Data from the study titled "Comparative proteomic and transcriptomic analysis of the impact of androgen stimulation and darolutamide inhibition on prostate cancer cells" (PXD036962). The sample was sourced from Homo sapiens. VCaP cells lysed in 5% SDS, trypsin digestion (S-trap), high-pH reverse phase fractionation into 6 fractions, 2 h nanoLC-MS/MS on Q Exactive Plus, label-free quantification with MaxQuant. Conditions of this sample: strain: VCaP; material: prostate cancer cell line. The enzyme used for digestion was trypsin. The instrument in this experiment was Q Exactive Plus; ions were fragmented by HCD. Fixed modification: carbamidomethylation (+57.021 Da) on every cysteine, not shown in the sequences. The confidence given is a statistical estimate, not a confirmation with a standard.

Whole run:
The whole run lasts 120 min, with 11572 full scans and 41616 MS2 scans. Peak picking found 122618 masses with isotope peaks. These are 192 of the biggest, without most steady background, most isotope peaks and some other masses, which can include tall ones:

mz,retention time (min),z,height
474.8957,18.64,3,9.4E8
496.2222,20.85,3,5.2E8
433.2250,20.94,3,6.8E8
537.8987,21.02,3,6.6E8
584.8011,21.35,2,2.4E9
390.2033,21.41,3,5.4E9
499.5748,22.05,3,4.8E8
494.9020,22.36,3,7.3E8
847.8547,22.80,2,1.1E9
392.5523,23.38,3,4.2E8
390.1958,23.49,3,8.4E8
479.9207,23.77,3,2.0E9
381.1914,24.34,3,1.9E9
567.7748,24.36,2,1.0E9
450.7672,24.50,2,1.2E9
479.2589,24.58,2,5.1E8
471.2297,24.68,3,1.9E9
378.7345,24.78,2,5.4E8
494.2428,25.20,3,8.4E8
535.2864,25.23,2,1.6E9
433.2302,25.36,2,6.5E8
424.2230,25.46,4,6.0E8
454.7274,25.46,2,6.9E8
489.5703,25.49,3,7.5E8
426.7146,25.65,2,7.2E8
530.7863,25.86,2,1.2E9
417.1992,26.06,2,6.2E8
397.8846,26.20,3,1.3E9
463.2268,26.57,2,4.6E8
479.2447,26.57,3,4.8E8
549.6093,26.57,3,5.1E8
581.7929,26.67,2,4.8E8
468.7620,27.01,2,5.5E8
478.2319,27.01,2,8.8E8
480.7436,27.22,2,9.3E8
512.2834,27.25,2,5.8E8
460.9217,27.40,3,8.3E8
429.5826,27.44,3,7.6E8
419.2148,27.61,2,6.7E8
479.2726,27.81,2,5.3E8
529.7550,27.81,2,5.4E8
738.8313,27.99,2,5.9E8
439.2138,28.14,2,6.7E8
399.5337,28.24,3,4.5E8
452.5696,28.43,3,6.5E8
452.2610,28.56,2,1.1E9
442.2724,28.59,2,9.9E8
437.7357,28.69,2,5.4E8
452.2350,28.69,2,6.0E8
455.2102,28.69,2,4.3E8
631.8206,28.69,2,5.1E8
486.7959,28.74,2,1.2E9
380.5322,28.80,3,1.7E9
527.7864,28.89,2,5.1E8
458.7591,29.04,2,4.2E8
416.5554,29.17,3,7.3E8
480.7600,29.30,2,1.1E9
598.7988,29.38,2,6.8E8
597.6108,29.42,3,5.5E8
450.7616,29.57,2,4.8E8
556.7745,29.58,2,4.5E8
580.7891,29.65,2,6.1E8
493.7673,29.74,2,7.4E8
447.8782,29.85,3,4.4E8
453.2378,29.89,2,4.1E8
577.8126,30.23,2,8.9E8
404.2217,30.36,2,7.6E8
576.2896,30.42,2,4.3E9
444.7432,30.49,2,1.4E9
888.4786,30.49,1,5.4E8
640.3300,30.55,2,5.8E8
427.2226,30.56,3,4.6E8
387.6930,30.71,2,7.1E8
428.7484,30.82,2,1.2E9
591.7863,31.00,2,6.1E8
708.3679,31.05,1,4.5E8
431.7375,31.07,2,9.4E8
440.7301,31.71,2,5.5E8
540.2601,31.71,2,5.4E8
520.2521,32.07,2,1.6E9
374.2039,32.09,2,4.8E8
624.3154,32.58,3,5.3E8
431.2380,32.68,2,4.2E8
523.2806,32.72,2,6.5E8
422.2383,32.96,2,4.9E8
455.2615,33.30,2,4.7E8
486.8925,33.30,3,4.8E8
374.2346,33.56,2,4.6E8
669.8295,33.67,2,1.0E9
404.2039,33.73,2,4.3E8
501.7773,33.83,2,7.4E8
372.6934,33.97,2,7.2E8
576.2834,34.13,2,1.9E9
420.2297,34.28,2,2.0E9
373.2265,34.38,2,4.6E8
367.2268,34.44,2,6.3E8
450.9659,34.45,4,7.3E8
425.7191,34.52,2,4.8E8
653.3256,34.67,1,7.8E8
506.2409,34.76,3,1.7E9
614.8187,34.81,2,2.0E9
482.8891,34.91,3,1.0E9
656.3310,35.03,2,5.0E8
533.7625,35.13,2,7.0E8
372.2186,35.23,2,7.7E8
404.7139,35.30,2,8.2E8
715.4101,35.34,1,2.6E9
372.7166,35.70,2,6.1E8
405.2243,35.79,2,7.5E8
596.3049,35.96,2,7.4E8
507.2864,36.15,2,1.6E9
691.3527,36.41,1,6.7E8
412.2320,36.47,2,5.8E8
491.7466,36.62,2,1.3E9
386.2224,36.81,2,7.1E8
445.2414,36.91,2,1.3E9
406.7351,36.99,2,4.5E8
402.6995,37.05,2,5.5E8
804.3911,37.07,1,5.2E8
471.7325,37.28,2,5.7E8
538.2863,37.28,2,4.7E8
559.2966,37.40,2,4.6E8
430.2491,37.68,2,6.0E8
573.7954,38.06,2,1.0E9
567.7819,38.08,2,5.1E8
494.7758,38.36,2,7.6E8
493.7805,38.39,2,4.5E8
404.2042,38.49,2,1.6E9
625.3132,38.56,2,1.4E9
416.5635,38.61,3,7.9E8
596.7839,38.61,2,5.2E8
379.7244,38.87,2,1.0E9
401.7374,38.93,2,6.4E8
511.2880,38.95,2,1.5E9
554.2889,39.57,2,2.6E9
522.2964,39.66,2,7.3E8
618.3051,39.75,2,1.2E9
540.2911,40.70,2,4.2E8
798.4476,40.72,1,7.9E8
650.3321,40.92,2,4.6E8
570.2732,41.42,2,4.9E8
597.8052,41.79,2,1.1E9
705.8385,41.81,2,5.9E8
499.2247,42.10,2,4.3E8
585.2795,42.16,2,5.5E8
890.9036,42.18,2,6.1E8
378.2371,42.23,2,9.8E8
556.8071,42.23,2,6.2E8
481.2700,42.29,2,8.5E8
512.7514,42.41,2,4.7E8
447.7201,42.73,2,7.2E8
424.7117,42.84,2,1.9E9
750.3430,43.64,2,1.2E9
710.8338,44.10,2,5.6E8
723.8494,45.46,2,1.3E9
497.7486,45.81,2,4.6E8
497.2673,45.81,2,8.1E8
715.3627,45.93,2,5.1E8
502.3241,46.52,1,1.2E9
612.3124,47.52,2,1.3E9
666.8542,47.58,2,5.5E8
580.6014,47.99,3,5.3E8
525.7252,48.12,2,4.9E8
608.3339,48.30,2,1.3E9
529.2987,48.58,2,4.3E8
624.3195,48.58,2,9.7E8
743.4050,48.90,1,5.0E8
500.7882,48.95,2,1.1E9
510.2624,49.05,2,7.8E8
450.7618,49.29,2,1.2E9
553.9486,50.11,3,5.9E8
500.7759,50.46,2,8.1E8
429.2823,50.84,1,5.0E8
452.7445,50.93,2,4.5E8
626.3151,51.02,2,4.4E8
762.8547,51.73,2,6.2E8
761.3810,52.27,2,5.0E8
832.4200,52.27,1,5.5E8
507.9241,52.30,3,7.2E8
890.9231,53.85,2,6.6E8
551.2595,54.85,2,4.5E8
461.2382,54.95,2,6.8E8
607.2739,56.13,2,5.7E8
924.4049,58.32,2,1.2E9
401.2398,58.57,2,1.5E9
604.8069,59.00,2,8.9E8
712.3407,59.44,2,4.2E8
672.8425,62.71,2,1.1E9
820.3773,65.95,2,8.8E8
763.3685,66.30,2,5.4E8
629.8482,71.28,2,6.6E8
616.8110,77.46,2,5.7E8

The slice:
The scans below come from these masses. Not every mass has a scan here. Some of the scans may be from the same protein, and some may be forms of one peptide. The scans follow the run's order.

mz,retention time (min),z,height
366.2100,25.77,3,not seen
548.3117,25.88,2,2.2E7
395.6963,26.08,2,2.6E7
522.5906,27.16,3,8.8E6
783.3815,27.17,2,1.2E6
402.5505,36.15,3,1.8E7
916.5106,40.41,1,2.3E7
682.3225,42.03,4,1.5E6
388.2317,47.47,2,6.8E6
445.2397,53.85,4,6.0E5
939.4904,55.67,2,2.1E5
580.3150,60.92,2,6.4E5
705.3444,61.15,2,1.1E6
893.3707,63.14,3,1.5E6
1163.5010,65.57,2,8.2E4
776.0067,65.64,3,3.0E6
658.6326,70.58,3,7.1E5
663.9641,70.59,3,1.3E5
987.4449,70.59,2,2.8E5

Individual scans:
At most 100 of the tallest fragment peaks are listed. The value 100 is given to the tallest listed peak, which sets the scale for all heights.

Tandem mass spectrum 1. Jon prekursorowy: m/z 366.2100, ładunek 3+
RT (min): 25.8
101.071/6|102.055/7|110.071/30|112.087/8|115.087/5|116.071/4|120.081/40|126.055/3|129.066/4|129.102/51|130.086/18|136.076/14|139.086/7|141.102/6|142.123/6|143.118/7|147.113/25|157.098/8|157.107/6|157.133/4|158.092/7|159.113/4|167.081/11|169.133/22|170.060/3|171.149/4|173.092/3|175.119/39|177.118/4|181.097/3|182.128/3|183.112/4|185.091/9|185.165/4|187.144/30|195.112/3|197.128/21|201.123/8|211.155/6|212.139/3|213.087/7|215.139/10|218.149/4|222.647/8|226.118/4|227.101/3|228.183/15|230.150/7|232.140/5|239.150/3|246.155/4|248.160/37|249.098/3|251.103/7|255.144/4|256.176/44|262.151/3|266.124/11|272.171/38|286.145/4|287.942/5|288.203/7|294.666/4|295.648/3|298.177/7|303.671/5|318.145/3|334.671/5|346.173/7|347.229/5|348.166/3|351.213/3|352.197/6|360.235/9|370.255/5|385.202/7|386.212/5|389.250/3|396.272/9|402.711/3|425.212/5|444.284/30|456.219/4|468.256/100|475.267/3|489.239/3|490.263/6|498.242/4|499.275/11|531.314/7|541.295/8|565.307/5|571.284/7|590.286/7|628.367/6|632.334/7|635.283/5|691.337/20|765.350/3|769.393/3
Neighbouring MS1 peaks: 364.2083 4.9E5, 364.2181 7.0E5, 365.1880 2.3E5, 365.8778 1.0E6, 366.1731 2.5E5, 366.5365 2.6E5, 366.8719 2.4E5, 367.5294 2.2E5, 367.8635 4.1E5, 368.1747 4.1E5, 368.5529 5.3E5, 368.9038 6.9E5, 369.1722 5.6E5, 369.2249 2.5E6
Fragment matches: imm(R-NH3) = 112.087 | y2-NH3 2+ = 116.071 | b2-NH3 2+ = 120.081 | y1-H2O = 129.102 | y1-NH3 = 130.086 | y1 = 147.113 | b3 2+ = 177.118 | y4 2+ = 222.647 | b4-NH3 2+ = 226.118 | a2 = 228.183 | y2-H2O = 230.150 | b2-NH3 = 239.150 | y2 = 248.160 | b2 = 256.176 | internal PVT = 298.177 | y3 = 347.229 | y4 = 444.284 | b4 = 468.256 | y5 = 531.314 | b5 = 565.307 | y6 = 628.367
Interpretation: RVPDPSPVTK selected as M+1
Assignment confidence: 99%
From: Beta/gamma crystallin domain-containing protein 1 (CRYBG1, Q9Y4K1)

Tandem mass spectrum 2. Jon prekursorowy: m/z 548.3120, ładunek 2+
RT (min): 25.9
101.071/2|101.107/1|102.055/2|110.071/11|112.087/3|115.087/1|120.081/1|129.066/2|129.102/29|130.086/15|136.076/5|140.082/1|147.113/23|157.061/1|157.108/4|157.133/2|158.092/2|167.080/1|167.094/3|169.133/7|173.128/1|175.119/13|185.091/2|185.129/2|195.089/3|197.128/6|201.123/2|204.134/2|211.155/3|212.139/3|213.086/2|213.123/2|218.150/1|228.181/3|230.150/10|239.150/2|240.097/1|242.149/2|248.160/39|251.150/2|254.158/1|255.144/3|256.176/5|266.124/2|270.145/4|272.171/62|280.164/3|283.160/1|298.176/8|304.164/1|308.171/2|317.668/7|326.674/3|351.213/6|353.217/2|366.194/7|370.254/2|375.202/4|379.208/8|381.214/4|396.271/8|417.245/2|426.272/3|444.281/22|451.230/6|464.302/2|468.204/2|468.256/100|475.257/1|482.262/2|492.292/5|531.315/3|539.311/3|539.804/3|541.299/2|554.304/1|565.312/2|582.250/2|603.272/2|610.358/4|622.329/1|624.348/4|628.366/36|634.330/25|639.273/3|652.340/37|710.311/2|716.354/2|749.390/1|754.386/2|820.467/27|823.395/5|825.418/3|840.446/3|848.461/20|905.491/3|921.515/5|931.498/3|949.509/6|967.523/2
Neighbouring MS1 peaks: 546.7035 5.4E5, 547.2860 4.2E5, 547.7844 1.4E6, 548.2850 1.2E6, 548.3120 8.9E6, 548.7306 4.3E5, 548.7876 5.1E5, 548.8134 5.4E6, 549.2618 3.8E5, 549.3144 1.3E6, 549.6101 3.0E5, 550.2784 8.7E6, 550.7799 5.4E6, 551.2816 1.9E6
Fragment matches: imm(K) = 101.107 | imm(R-NH3) = 112.087 | y1-H2O = 129.102 | y1-NH3 = 130.086 | y1 = 147.113 | internal PS-H2O = 167.080 | internal VP-CO = 169.133 | internal VT-CO = 173.128 | internal PS = 185.091 | internal VP = 197.128 | internal VT = 201.123 | internal PD = 213.086 | a2 = 228.181 | y2-H2O = 230.150 | b2-NH3 = 239.150 | y2 = 248.160 | b2 = 256.176 | internal PVT-H2O = 280.164 | b5 2+ = 283.160 | internal PVT = 298.176 | b6-H2O 2+ = 317.668 | b6 2+ = 326.674 | b7-H2O 2+ = 366.194 | b7 2+ = 375.202 | internal PSPV = 381.214 | y4-H2O = 426.272 | y4 = 444.281 | b4-NH3 = 451.230 | b4 = 468.256 | b9 2+ = 475.257 | internal PSPVT = 482.262 | y5 = 531.315 | prec-H2O 2+ = 539.311 | b5 = 565.312 | y6-H2O = 610.358 | a6 = 624.348 | y6 = 628.366 | b6-H2O = 634.330 | b6 = 652.340 | b7 = 749.390 | a8 = 820.467 | y8 = 840.446 | b8 = 848.461 | a9 = 921.515 | b9-H2O = 931.498 | b9 = 949.509
Interpretation: RVPDPSPVTK
Assignment confidence: 99%
From: Beta/gamma crystallin domain-containing protein 1 (CRYBG1, Q9Y4K1)

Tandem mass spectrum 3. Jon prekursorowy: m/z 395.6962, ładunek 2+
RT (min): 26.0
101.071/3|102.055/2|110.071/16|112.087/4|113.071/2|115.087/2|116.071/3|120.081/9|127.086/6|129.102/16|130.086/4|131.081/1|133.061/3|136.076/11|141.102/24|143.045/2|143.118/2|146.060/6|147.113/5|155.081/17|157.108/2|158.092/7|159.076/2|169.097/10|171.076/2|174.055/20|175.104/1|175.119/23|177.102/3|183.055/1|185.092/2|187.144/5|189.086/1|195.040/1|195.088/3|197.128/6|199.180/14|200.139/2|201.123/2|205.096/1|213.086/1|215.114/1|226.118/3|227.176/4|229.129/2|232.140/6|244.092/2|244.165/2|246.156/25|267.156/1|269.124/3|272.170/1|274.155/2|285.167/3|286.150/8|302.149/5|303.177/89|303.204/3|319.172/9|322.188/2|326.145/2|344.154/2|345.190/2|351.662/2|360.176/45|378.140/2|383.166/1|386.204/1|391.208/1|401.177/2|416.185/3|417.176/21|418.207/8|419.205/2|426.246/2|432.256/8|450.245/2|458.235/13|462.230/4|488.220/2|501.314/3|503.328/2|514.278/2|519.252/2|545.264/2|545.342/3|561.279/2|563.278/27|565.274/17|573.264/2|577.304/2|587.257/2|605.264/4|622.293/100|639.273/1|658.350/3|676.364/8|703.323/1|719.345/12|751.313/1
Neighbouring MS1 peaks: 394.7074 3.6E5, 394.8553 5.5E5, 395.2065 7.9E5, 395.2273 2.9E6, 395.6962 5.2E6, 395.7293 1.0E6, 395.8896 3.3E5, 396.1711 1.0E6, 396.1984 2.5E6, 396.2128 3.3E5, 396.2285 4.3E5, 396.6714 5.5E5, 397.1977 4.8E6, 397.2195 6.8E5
Fragment matches: imm(Q) = 101.071 | imm(R-NH3) = 112.087 | imm(F) = 120.081 | internal PG-CO = 127.086 | a2 = 141.102 | internal PG = 155.081 | y1-H2O = 157.108 | y1-NH3 = 158.092 | b2 = 169.097 | y1 = 175.119 | internal GF-CO = 177.102 | internal GF = 205.096 | b3 = 226.118 | internal DQ = 244.092 | y2-H2O = 285.167 | y2-NH3 = 286.150 | internal PGF = 302.149 | y2 = 303.177 | y6-NH3 2+ = 351.662 | y6 2+ = 360.176 | y3-NH3 = 401.177 | internal PGFD = 417.176 | y3 = 418.207 | y4 = 565.274 | y5-NH3 = 605.264 | y5 = 622.293 | y6 = 719.345
Interpretation: APGFDQR
Assignment confidence: 99%
From: Fructosamine-3-kinase (FN3K, Q9H479)

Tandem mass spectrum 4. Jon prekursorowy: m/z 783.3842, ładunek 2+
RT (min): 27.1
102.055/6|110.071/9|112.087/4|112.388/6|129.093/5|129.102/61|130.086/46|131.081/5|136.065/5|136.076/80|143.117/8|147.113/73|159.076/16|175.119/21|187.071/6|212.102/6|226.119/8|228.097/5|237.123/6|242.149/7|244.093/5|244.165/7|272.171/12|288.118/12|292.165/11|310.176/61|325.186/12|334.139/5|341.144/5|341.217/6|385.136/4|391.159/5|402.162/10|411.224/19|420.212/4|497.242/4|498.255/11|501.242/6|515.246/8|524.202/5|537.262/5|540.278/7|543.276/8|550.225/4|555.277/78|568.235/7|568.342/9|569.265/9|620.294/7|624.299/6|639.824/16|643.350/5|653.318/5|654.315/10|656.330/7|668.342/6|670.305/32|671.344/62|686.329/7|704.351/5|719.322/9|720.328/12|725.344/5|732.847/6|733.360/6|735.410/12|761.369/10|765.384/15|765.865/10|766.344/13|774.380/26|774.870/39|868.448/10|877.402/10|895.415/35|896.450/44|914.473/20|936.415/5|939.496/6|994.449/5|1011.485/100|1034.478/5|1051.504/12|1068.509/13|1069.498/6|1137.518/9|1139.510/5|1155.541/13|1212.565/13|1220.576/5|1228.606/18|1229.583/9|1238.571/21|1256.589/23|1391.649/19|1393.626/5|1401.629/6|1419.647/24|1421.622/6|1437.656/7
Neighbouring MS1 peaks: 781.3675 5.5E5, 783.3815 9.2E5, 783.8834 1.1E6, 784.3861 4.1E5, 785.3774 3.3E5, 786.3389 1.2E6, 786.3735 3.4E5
Fragment matches: imm(E) = 102.055 | imm(R-NH3) = 112.087 | y1-H2O = 129.102 | y1-NH3 = 130.086 | a2 = 131.081 | imm(Y) = 136.076 | y1 = 147.113 | b2 = 159.076 | internal GE = 187.071 | internal PQ = 226.119 | internal EN = 244.093 | b3 = 288.118 | y2-H2O = 292.165 | y2 = 310.176 | internal PQN[Deamidated] = 341.144 | b4-NH3 = 385.136 | b4 = 402.162 | y3 = 411.224 | y4 = 498.255 | b5 = 515.246 | y5-H2O = 537.262 | y5 = 555.277 | b11-H2O 2+ = 569.265 | y11 2+ = 639.824 | a6 = 643.350 | b6-NH3 = 654.315 | y6 = 670.305 | b6 = 671.344 | y12 2+ = 704.351 | prec-H2O 2+ = 774.380 | prec-NH3 2+ = 774.870 | y8-H2O = 877.402 | y8 = 895.415 | b8 = 896.450 | b9-NH3 = 994.449 | b9 = 1011.485 | b10 = 1068.509 | b11-H2O = 1137.518 | b11 = 1155.541 | b12-H2O = 1238.571 | b12 = 1256.589 | a13 = 1391.649 | b13-H2O = 1401.629 | b13 = 1419.647
Interpretation: TGENLRPQN[Deamidated]GSTYK
Assignment confidence: 99%
From: Zinc finger protein castor homolog 1 (CASZ1, Q86V15)

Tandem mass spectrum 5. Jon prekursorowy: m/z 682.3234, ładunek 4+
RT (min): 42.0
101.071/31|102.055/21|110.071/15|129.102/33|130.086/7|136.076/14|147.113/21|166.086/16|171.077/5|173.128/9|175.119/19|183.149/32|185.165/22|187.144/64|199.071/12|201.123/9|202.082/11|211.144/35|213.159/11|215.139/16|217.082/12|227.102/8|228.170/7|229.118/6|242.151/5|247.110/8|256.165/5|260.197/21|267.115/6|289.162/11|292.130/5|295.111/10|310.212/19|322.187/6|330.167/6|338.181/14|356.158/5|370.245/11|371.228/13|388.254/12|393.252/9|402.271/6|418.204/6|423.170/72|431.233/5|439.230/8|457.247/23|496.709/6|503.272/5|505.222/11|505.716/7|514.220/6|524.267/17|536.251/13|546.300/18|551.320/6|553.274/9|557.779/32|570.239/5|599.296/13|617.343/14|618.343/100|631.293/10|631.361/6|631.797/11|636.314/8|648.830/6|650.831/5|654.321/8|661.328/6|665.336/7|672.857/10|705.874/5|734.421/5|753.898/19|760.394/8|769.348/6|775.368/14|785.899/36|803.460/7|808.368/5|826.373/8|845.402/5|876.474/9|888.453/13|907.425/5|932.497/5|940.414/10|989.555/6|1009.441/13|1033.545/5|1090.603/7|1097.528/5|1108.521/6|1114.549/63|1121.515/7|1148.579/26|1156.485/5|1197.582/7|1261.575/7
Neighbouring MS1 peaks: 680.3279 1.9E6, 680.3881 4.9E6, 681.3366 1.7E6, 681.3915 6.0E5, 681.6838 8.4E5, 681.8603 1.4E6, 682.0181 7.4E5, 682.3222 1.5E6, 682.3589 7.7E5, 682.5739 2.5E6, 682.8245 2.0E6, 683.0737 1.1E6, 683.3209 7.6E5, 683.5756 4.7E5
Fragment matches: imm(E) = 102.055 | imm(H) = 110.071 | a2 = 173.128 | y1 = 175.119 | b2 = 201.123 | y2 = 289.162 | internal PLV = 310.212 | b3 = 338.181 | y3 = 418.204 | b4 = 439.230 | internal PLVM[Oxidation] = 457.247 | b10-H2O 2+ = 505.222 | b10-NH3 2+ = 505.716 | b10 2+ = 514.220 | y13 3+ = 524.267 | b5-NH3 = 536.251 | y4 = 546.300 | b5 = 553.274 | y9 2+ = 557.779 | b11-NH3 2+ = 570.239 | y10-CH4SO 2+ = 599.296 | y10 2+ = 631.293 | y10 2+ isotope = 631.797 | b6-H2O = 636.314 | b6 = 654.321 | y5 = 661.328 | y13-CH4SO 2+ = 753.898 | b7 = 769.348 | y6 = 775.368 | y13 2+ = 785.899 | b8 = 826.373 | y7 = 888.453 | b9 = 940.414 | b10-H2O = 1009.441 | y9-NH3 = 1097.528 | y9 = 1114.549 | b11 = 1156.485 | y10-CH4SO = 1197.582 | y10 = 1261.575
Interpretation: SLHTNTN[Deamidated]GNSEPLVM[Oxidation]PEINDKENR
Assignment confidence: 98%
From: Beta/gamma crystallin domain-containing protein 1 (CRYBG1, Q9Y4K1)

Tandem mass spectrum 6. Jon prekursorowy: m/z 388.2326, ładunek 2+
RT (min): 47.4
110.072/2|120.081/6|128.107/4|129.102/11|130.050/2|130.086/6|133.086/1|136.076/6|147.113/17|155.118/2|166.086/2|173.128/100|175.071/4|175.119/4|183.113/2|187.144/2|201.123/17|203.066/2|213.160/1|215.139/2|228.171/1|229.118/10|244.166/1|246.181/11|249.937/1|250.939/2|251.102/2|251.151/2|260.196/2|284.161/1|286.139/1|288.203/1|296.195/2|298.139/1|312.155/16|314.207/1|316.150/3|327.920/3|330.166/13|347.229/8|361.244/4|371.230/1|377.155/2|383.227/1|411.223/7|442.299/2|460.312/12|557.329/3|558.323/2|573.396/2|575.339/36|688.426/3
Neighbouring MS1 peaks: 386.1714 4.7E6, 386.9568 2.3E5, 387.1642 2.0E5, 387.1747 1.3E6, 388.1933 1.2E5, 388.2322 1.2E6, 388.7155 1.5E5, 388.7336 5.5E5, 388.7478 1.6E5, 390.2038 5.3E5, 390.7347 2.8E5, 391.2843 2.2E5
Fragment matches: y1-H2O = 129.102 | y1-NH3 = 130.086 | y1 = 147.113 | a2 = 173.128 | b2-H2O = 183.113 | internal LT-CO = 187.144 | b2 = 201.123 | internal LT = 215.139 | y2-H2O = 228.171 | internal LD = 229.118 | y2 = 246.181 | internal LTV-H2O = 296.195 | b3-H2O = 298.139 | internal DLT-H2O = 312.155 | internal LTV = 314.207 | b3 = 316.150 | internal DLT = 330.166 | y3 = 347.229 | b4-H2O = 411.223 | y4-H2O = 442.299 | y4 = 460.312 | y5-H2O = 557.329 | y5 = 575.339 | y6 = 688.426
Interpretation: SLDLTVK
Assignment confidence: 60%
Alternatives: SIDLTVK (40%)
From: Zinc finger protein castor homolog 1 (CASZ1, Q86V15) (or a close relative)

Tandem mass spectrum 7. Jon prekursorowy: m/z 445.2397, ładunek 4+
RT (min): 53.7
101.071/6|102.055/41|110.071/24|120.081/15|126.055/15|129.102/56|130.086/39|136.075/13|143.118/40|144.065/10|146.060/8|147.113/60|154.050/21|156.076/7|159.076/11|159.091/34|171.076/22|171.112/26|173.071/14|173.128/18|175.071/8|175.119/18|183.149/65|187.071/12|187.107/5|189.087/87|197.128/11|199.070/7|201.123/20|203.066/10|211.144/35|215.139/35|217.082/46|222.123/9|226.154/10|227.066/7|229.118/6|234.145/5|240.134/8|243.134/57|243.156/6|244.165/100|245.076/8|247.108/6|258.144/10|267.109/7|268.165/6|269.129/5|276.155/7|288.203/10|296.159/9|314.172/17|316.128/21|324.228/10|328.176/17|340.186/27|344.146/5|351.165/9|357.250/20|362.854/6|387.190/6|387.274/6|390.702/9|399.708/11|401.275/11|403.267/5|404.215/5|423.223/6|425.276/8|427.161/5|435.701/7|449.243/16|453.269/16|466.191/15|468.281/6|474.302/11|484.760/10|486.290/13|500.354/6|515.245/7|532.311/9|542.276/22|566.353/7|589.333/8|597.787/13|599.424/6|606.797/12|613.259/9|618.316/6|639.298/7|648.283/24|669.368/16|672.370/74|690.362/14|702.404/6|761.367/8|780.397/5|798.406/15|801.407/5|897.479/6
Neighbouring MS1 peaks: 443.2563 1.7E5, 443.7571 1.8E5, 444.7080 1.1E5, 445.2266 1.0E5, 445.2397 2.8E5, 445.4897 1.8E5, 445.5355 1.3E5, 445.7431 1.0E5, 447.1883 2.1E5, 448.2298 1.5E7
Fragment matches: imm(Q) = 101.071 | imm(E) = 102.055 | imm(H) = 110.071 | y1-H2O = 129.102 | y1-NH3 = 130.086 | y1 = 147.113 | a2 = 215.139 | b2 = 243.134 | y4-NH3 2+ = 258.144 | internal PII = 324.228 | b3 = 340.186 | y6-H2O 2+ = 390.702 | y6 2+ = 399.708 | y3 = 403.267 | a4 = 425.276 | y7 2+ = 449.243 | b4 = 453.269 | y8 2+ = 484.760 | y4 = 532.311 | y9 2+ = 542.276 | b5 = 566.353 | y10-H2O 2+ = 597.787 | y10 2+ = 606.797 | y5 = 669.368 | y6-H2O = 780.397 | y6 = 798.406 | y7 = 897.479
Interpretation: LEPIIEDAVEHEQKK
Assignment confidence: 99%
From: Upstream-binding protein 1 (UBP1, Q9NZI7)

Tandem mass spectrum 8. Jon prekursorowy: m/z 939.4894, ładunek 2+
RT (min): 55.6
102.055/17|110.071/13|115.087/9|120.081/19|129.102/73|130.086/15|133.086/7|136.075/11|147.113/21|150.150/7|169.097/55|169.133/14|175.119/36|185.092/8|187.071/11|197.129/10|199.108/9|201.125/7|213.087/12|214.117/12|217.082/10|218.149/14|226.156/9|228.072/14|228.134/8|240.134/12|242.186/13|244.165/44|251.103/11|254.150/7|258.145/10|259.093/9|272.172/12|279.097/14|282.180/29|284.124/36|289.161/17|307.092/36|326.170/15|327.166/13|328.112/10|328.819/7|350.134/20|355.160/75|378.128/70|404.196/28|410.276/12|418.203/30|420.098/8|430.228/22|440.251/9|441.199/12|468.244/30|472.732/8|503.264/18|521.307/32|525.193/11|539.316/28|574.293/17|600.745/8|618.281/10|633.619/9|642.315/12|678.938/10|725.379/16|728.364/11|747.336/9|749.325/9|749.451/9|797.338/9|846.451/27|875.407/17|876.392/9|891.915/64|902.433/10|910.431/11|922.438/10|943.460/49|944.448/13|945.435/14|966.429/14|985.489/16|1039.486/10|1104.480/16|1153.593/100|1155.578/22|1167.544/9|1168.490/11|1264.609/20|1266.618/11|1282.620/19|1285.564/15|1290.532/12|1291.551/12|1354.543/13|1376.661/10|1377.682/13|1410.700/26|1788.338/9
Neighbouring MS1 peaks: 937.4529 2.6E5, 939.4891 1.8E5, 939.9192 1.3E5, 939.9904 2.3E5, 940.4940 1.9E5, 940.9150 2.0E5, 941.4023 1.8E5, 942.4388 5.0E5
Fragment matches: imm(E) = 102.055 | y1-H2O = 129.102 | y1-NH3 = 130.086 | y1 = 147.113 | b2 = 187.071 | y2-H2O = 226.156 | y2 = 244.165 | internal PAI = 282.180 | b3 = 284.124 | internal PVE = 326.170 | a4 = 327.166 | b4 = 355.160 | y3 = 404.196 | internal PAIK = 410.276 | a5 = 440.251 | internal PVED = 441.199 | b5 = 468.244 | y4 = 503.264 | internal PAIKE = 539.316 | y5 = 618.281 | b7 = 725.379 | y6 = 747.336 | y15 2+ = 846.451 | y8 = 943.460 | y10 = 1153.593 | y11-H2O = 1264.609 | y11 = 1282.620
Interpretation: ADPAIKEPLPVEDVCPK
Assignment confidence: 99%
From: A-kinase anchor protein 1, mitochondrial (AKAP1, Q92667)

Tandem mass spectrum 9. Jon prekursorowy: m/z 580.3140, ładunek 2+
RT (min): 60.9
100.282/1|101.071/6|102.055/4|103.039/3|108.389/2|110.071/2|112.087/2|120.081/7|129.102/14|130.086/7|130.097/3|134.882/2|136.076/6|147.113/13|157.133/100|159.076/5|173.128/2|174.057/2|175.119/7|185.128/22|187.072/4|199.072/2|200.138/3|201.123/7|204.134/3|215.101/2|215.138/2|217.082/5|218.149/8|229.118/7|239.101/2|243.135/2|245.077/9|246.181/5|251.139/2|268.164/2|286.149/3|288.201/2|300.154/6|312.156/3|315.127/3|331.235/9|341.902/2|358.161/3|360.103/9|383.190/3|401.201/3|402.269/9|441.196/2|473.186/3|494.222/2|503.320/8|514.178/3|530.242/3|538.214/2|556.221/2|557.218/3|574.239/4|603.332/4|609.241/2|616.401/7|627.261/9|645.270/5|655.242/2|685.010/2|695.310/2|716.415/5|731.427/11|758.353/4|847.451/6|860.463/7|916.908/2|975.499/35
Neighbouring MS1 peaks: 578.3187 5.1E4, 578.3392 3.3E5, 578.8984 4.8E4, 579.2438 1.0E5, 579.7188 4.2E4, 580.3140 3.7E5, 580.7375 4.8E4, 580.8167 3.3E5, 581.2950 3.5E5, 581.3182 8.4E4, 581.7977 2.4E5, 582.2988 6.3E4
Fragment matches: imm(E) = 102.055 | y1-H2O = 129.102 | y1-NH3 = 130.086 | y1 = 147.113 | a2 = 157.133 | b2 = 185.128 | y2-H2O = 200.138 | y2-NH3 = 201.123 | internal LT = 215.138 | internal DE-CO = 217.082 | y2 = 218.149 | internal ID = 229.118 | internal DE = 245.077 | b3 = 300.154 | y3 = 331.235 | internal IDE = 358.161 | internal DED = 360.103 | internal DLTA = 401.201 | y4 = 402.269 | internal IDED = 473.186 | y5 = 503.320 | y6 = 616.401 | y7 = 731.427 | b7 = 758.353 | y8 = 860.463 | y9 = 975.499
Interpretation: AIDEDLTALAK
Assignment confidence: 99%
From: TRAF2 and NCK-interacting protein kinase (TNIK, Q9UKE5)
Probably mixed in: DAQMLIEDVK [z=2] - b2 = 187.072 | y2 = 246.181 | b3 = 315.127 | y5 = 603.332 | y6 = 716.415 | y7 = 847.451

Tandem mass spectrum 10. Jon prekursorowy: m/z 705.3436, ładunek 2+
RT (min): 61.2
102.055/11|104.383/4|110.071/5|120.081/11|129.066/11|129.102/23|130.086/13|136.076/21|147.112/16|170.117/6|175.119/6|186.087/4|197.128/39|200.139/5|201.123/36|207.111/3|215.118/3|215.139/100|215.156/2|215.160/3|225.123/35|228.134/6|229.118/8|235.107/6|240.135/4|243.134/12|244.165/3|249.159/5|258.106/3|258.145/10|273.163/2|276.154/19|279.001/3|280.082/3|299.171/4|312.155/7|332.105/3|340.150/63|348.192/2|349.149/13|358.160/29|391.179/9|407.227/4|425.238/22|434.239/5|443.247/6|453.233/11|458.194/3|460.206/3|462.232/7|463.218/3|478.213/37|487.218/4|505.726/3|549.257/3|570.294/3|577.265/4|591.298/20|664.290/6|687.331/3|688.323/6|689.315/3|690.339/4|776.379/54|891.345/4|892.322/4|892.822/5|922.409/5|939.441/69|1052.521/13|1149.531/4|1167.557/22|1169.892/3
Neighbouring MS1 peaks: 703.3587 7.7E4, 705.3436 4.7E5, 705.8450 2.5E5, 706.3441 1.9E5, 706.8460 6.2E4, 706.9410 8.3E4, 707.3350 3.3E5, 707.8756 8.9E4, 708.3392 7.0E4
Fragment matches: a1 = 102.055 | y1-H2O = 129.102 | y1-NH3 = 130.086 | imm(Y) = 136.076 | y1 = 147.112 | internal AN = 186.087 | internal NL-CO = 200.139 | internal LS = 201.123 | internal YA-CO = 207.111 | a2 = 215.139 | b2-H2O = 225.123 | internal NL = 228.134 | internal ID = 229.118 | internal YA = 235.107 | b2 = 243.134 | y2-H2O = 258.145 | y2 = 276.154 | internal ANL = 299.171 | internal SDE = 332.105 | b3-H2O = 340.150 | internal IYA = 348.192 | internal YAN = 349.149 | b3 = 358.160 | y3 = 391.179 | b4-H2O = 453.233 | y4-H2O = 460.206 | internal IYAN = 462.232 | internal DIYA = 463.218 | y4 = 478.213 | y5 = 591.298 | b6-H2O = 687.331 | y7 = 776.379 | y8-NH3 = 922.409 | y8 = 939.441 | y9 = 1052.521 | y10-H2O = 1149.531 | y10 = 1167.557
Interpretation: EIDIYANLSDEK
Assignment confidence: 99%
From: UPF0547 protein C16orf87 (C16orf87, Q6PH81)

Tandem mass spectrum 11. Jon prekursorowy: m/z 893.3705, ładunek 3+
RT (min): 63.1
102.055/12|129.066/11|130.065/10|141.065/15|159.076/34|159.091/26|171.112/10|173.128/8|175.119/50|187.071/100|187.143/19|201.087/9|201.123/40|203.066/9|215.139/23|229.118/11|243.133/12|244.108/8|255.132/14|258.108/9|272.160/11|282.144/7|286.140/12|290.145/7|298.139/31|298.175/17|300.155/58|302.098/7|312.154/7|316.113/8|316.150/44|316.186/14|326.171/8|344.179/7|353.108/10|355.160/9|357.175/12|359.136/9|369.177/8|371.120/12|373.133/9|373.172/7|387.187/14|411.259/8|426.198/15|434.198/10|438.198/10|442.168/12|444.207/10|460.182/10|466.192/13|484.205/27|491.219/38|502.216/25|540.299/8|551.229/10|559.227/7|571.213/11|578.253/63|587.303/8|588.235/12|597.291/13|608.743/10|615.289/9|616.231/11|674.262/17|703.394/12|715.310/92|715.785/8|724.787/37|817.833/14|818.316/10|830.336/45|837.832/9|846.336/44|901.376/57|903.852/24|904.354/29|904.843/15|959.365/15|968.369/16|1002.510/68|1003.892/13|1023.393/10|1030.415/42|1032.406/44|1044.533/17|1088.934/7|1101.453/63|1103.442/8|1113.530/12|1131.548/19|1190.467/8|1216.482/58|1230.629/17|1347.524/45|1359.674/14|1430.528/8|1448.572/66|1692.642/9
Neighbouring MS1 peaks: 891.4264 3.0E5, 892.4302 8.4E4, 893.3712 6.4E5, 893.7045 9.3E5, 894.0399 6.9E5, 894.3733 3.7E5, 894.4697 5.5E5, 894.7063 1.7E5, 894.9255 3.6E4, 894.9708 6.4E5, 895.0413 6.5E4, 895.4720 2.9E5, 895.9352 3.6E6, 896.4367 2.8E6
Fragment matches: imm(E) = 102.055 | internal GA = 129.066 | a2 = 159.076 | imm(W) = 159.091 | internal LG = 171.112 | internal LS-CO = 173.128 | y1 = 175.119 | b2 = 187.071 | internal AE = 201.087 | internal LS = 201.123 | internal SD = 203.066 | internal EL-CO = 215.139 | internal DL = 229.118 | internal EL = 243.133 | internal GW = 244.108 | internal GAE = 258.108 | a3 = 272.160 | b3-H2O = 282.144 | internal DLG = 286.140 | y2 = 290.145 | internal LSD-H2O = 298.139 | b3 = 300.155 | internal EDG = 302.098 | internal AED = 316.113 | internal LSD = 316.150 | internal DLGA = 357.175 | internal DGW = 359.136 | b4-H2O = 369.177 | internal GAED = 373.133 | internal SDLG = 373.172 | b4 = 387.187 | y4 = 434.198 | internal DGWT = 460.182 | b5-H2O = 484.205 | y5 = 491.219 | b5 = 502.216 | y11 2+ = 551.229 | y6 = 578.253 | b6-H2O = 597.291 | y12 2+ = 608.743 | y13 2+ = 674.262 | y7 = 715.310 | y14-H2O 2+ = 715.785 | y14 2+ = 724.787 | y15 2+ = 817.833 | y8 = 830.336 | y16-NH3 2+ = 837.832 | y16 2+ = 846.336 | y9 = 901.376 | y17 2+ = 903.852 | y17 2+ isotope = 904.354 | y18-H2O 2+ = 959.365 | y18 2+ = 968.369 | y19 2+ = 1003.892 | y20-H2O 2+ = 1023.393 | y10 = 1030.415 | y20 2+ = 1032.406 | y21 2+ = 1088.934 | y11 = 1101.453 | y12 = 1216.482 | y13 = 1347.524 | y14 = 1448.572
Interpretation: GELSDLGAEDGWTMDAEADHSGGSDR
Assignment confidence: 99%
From: A-kinase anchor protein 1, mitochondrial (AKAP1, Q92667)

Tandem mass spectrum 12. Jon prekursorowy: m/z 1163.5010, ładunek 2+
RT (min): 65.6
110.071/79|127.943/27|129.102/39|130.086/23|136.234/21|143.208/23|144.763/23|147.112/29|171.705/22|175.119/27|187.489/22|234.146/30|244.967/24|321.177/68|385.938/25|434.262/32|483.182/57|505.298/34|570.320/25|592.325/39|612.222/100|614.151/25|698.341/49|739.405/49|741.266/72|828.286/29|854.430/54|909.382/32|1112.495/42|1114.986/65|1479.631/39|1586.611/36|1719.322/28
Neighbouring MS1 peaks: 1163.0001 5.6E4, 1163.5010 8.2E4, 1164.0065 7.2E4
Fragment matches: imm(H) = 110.071 | y1-H2O = 129.102 | y1-NH3 = 130.086 | y1 = 147.112 | y2 = 234.146 | y3 = 321.177 | y4 = 434.262 | b4 = 483.182 | y5 = 505.298 | y6 = 592.325 | b5 = 612.222 | y7 = 739.405 | b6 = 741.266 | b7 = 828.286 | y8 = 854.430 | b14 = 1586.611
Interpretation: DTEHEESSNDDLVDFSALSSK selected as M+1
Assignment confidence: 95%
From: Zinc finger protein castor homolog 1 (CASZ1, Q86V15)

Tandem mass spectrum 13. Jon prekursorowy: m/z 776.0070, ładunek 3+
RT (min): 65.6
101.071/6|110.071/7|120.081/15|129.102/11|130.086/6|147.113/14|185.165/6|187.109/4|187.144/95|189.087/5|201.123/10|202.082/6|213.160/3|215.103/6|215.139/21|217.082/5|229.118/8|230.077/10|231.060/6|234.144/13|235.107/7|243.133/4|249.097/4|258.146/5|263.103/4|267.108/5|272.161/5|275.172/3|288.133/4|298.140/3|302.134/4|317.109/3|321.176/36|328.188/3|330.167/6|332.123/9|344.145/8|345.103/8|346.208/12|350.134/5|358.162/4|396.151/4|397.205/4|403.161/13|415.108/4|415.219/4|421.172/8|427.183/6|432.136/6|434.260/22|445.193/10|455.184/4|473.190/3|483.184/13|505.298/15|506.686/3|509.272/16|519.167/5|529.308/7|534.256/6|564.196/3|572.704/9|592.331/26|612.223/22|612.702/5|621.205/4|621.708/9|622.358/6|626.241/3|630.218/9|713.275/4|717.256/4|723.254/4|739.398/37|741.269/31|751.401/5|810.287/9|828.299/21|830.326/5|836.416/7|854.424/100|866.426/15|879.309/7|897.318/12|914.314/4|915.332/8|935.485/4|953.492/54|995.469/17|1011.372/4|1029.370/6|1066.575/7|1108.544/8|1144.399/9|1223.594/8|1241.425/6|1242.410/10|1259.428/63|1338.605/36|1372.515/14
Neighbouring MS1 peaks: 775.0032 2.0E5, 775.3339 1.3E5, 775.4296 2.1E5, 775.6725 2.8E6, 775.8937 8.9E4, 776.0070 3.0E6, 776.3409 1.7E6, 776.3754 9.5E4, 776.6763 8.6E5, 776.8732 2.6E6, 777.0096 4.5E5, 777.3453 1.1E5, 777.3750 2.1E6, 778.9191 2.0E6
Fragment matches: imm(H) = 110.071 | imm(F) = 120.081 | y1-H2O = 129.102 | y1-NH3 = 130.086 | y1 = 147.113 | internal LV-CO = 185.165 | internal VD-CO = 187.109 | a2 = 189.087 | internal LS = 201.123 | internal SN = 202.082 | internal LV = 213.160 | internal VD = 215.103 | b2 = 217.082 | internal DL = 229.118 | internal ND = 230.077 | internal DD = 231.060 | y2 = 234.144 | internal FS = 235.107 | internal EH-H2O = 249.097 | internal DF = 263.103 | internal EH = 267.108 | internal SAL = 272.161 | internal SND = 317.109 | y3 = 321.176 | internal DLV = 328.188 | internal DFS-H2O = 332.123 | internal DDL = 344.145 | internal NDD = 345.103 | internal DFS = 350.134 | internal EHE = 396.151 | internal DFSA = 421.172 | internal SNDD = 432.136 | y4 = 434.260 | b4 = 483.184 | y5 = 505.298 | b10-NH3 2+ = 564.196 | b10 2+ = 572.704 | y6 = 592.331 | b5 = 612.223 | b11-NH3 2+ = 621.708 | b11 2+ = 630.218 | a6 = 713.275 | b6-H2O = 723.254 | y7 = 739.398 | b6 = 741.269 | b7-H2O = 810.287 | b7 = 828.299 | y8-H2O = 836.416 | y8 = 854.424 | b8-H2O = 897.318 | b8 = 915.332 | y9-H2O = 935.485 | y9 = 953.492 | b9-H2O = 1011.372 | b9 = 1029.370 | y10 = 1066.575 | b10 = 1144.399 | b11-H2O = 1241.425 | b11-NH3 = 1242.410 | b11 = 1259.428 | b12 = 1372.515
Interpretation: DTEHEESSNDDLVDFSALSSK selected as M+1
Assignment confidence: 99%
From: Zinc finger protein castor homolog 1 (CASZ1, Q86V15)

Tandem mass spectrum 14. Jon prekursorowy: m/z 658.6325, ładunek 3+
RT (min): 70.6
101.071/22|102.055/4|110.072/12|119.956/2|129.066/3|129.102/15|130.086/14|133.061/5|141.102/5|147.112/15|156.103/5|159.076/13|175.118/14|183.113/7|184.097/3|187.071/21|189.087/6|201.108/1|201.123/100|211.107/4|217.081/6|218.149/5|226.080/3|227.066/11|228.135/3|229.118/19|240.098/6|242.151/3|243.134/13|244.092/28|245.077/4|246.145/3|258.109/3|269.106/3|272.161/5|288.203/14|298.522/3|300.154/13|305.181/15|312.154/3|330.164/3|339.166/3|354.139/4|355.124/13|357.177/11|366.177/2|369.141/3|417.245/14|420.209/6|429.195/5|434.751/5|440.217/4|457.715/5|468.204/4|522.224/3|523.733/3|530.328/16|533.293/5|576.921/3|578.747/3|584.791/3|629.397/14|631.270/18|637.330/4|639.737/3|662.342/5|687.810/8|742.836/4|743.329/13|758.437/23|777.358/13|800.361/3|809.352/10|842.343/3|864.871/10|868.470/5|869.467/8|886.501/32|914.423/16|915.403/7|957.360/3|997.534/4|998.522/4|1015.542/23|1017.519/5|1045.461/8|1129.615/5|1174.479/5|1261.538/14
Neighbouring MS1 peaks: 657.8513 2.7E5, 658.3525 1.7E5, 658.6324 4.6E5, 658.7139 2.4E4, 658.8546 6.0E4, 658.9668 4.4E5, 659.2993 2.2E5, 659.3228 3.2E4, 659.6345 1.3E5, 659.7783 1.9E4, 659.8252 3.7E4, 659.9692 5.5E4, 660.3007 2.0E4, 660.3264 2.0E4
Fragment matches: imm(Q) = 101.071 | imm(E) = 102.055 | imm(H) = 110.072 | y1-H2O = 129.102 | y1-NH3 = 130.086 | y1 = 147.112 | internal SA = 159.076 | internal SE-CO = 189.087 | a2 = 201.123 | b2-H2O = 211.107 | internal SE = 217.081 | y2 = 218.149 | internal DE-H2O = 227.066 | b2 = 229.118 | internal LQ = 242.151 | internal EL = 243.134 | internal QD = 244.092 | internal DE = 245.077 | internal MH = 269.106 | y3 = 305.181 | internal LSE-H2O = 312.154 | internal LSE = 330.164 | b3-H2O = 339.166 | b3 = 357.177 | y4 = 420.209 | y8 2+ = 457.715 | y5 = 533.293 | y10-H2O 2+ = 578.747 | y11 2+ = 631.270 | y6 = 662.342 | y12 2+ = 687.810 | y13-H2O 2+ = 742.836 | y13-NH3 2+ = 743.329 | y7 = 777.358 | y14-H2O 2+ = 800.361 | y14 2+ = 809.352 | y15-NH3 2+ = 864.871 | y8 = 914.423 | y9 = 1045.461 | y11 = 1261.538
Interpretation: DLQDQLSEMHDELDSAK
Assignment confidence: 99%
From: Cingulin-like protein 1 (CGNL1, Q0VF96)
Probably mixed in: DALEQEVIELR [z=2] - y1 = 175.118 | b2 = 187.071 | y2 = 288.203 | b3 = 300.154 | y3 = 417.245 | b4 = 429.195 | y4 = 530.328 | y5 = 629.397 | y6 = 758.437 | y7 = 886.501 | y8 = 1015.542

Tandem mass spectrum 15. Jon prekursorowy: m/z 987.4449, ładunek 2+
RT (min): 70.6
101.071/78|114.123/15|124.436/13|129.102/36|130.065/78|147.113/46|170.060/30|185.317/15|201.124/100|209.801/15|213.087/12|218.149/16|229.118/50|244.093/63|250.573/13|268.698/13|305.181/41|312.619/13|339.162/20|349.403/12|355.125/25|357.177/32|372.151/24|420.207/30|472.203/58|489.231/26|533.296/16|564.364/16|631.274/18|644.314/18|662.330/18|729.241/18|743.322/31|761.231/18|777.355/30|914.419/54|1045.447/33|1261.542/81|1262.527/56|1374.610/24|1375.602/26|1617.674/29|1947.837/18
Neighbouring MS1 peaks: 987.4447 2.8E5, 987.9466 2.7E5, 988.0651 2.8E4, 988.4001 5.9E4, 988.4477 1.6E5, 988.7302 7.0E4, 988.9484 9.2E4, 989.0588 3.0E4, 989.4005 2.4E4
The same neutral mass as scan 14, in a different charge state and at about the same time. Recurring here: scan 14's y4, y5, y6, y7, y8, y9, y11 and y11 2+.
Fragment matches: imm(Q) = 101.071 | y1-H2O = 129.102 | y1 = 147.113 | a2 = 201.124 | y2 = 218.149 | b2 = 229.118 | internal QD = 244.093 | y3 = 305.181 | b3-H2O = 339.162 | b3 = 357.177 | internal QDQ = 372.151 | y4 = 420.207 | b4 = 472.203 | y5 = 533.296 | y11 2+ = 631.274 | y6-H2O = 644.314 | y6 = 662.330 | y13-NH3 2+ = 743.322 | y7 = 777.355 | y8 = 914.419 | y9 = 1045.447 | y11 = 1261.542 | y12 = 1374.610 | y12 isotope = 1375.602 | y14 = 1617.674
Interpretation: DLQDQLSEMHDELDSAK
Assignment confidence: 99%
From: Cingulin-like protein 1 (CGNL1, Q0VF96)

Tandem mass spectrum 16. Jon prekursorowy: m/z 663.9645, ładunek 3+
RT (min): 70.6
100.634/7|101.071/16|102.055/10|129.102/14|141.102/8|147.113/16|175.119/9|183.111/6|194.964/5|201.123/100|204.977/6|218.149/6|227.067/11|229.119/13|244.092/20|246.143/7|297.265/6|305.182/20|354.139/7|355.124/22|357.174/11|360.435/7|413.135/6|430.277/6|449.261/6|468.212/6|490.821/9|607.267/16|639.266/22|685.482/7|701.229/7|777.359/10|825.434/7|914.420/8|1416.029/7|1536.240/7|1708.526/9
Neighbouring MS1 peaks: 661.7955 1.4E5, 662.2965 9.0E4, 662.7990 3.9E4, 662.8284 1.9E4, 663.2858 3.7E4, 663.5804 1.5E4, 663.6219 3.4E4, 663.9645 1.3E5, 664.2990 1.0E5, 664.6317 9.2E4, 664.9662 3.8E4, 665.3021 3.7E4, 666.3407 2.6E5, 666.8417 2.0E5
Relative to scan 14, this peptide measures about 16.00 Da heavier. The peaks in common include scan 14's b2, b3, y1, y2, y3, y7 and y8. Moved by the same mass, divided by the ion's charge: that scan's y11 2+ to 639.266.
Fragment matches: imm(Q) = 101.071 | imm(E) = 102.055 | y1-H2O = 129.102 | y1 = 147.113 | a2 = 201.123 | y2 = 218.149 | b2 = 229.119 | internal QD = 244.092 | y3 = 305.182 | b3 = 357.174 | b10 2+ = 607.267 | y11 2+ = 639.266 | y7 = 777.359 | y8 = 914.420
Interpretation: DLQDQLSEM[Oxidation]HDELDSAK
Assignment confidence: 99%
From: Cingulin-like protein 1 (CGNL1, Q0VF96)

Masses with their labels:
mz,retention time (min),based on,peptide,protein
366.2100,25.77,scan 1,RVPDPSPVTK selected as M+1,CRYBG1
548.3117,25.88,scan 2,RVPDPSPVTK,CRYBG1
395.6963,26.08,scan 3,APGFDQR,FN3K
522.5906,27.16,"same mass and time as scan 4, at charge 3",TGENLRPQN[Deamidated]GSTYK,CASZ1
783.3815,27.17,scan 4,TGENLRPQN[Deamidated]GSTYK,CASZ1
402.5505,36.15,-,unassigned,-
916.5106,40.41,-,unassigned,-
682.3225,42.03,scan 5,SLHTNTN[Deamidated]GNSEPLVM[Oxidation]PEINDKENR,CRYBG1
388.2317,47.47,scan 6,SLDLTVK (I or L uncertain),CASZ1 (or a close relative)
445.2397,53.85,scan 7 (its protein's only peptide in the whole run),LEPIIEDAVEHEQKK,UBP1 (rests on one peptide)
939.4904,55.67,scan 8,ADPAIKEPLPVEDVCPK,AKAP1
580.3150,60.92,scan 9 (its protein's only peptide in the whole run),AIDEDLTALAK,TNIK (rests on one peptide)
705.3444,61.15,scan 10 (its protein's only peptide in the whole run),EIDIYANLSDEK,C16orf87 (rests on one peptide)
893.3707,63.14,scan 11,GELSDLGAEDGWTMDAEADHSGGSDR,AKAP1
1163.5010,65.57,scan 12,DTEHEESSNDDLVDFSALSSK selected as M+1,CASZ1
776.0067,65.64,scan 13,DTEHEESSNDDLVDFSALSSK selected as M+1,CASZ1
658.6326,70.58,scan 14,DLQDQLSEMHDELDSAK,CGNL1
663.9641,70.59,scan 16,DLQDQLSEM[Oxidation]HDELDSAK,CGNL1
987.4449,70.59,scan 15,DLQDQLSEMHDELDSAK,CGNL1

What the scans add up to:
- Scans 1, 2 and 5: 2 peptides of Beta/gamma crystallin domain-containing protein 1 (CRYBG1, Q9Y4K1). These scans cover residues 544-553 and 1202-1225 of its 2131 residues.
- Scans 4, 6, 12 and 13: 3 peptides of Zinc finger protein castor homolog 1 (CASZ1, Q86V15). These scans cover residues 321-334, 714-734 and 930-936 of its 1759 residues. 1 of the peptides could also come from a close relative.
- Scans 8 and 11: 2 peptides of A-kinase anchor protein 1, mitochondrial (AKAP1, Q92667). These scans cover residues 50-66 and 550-575 of its 903 residues.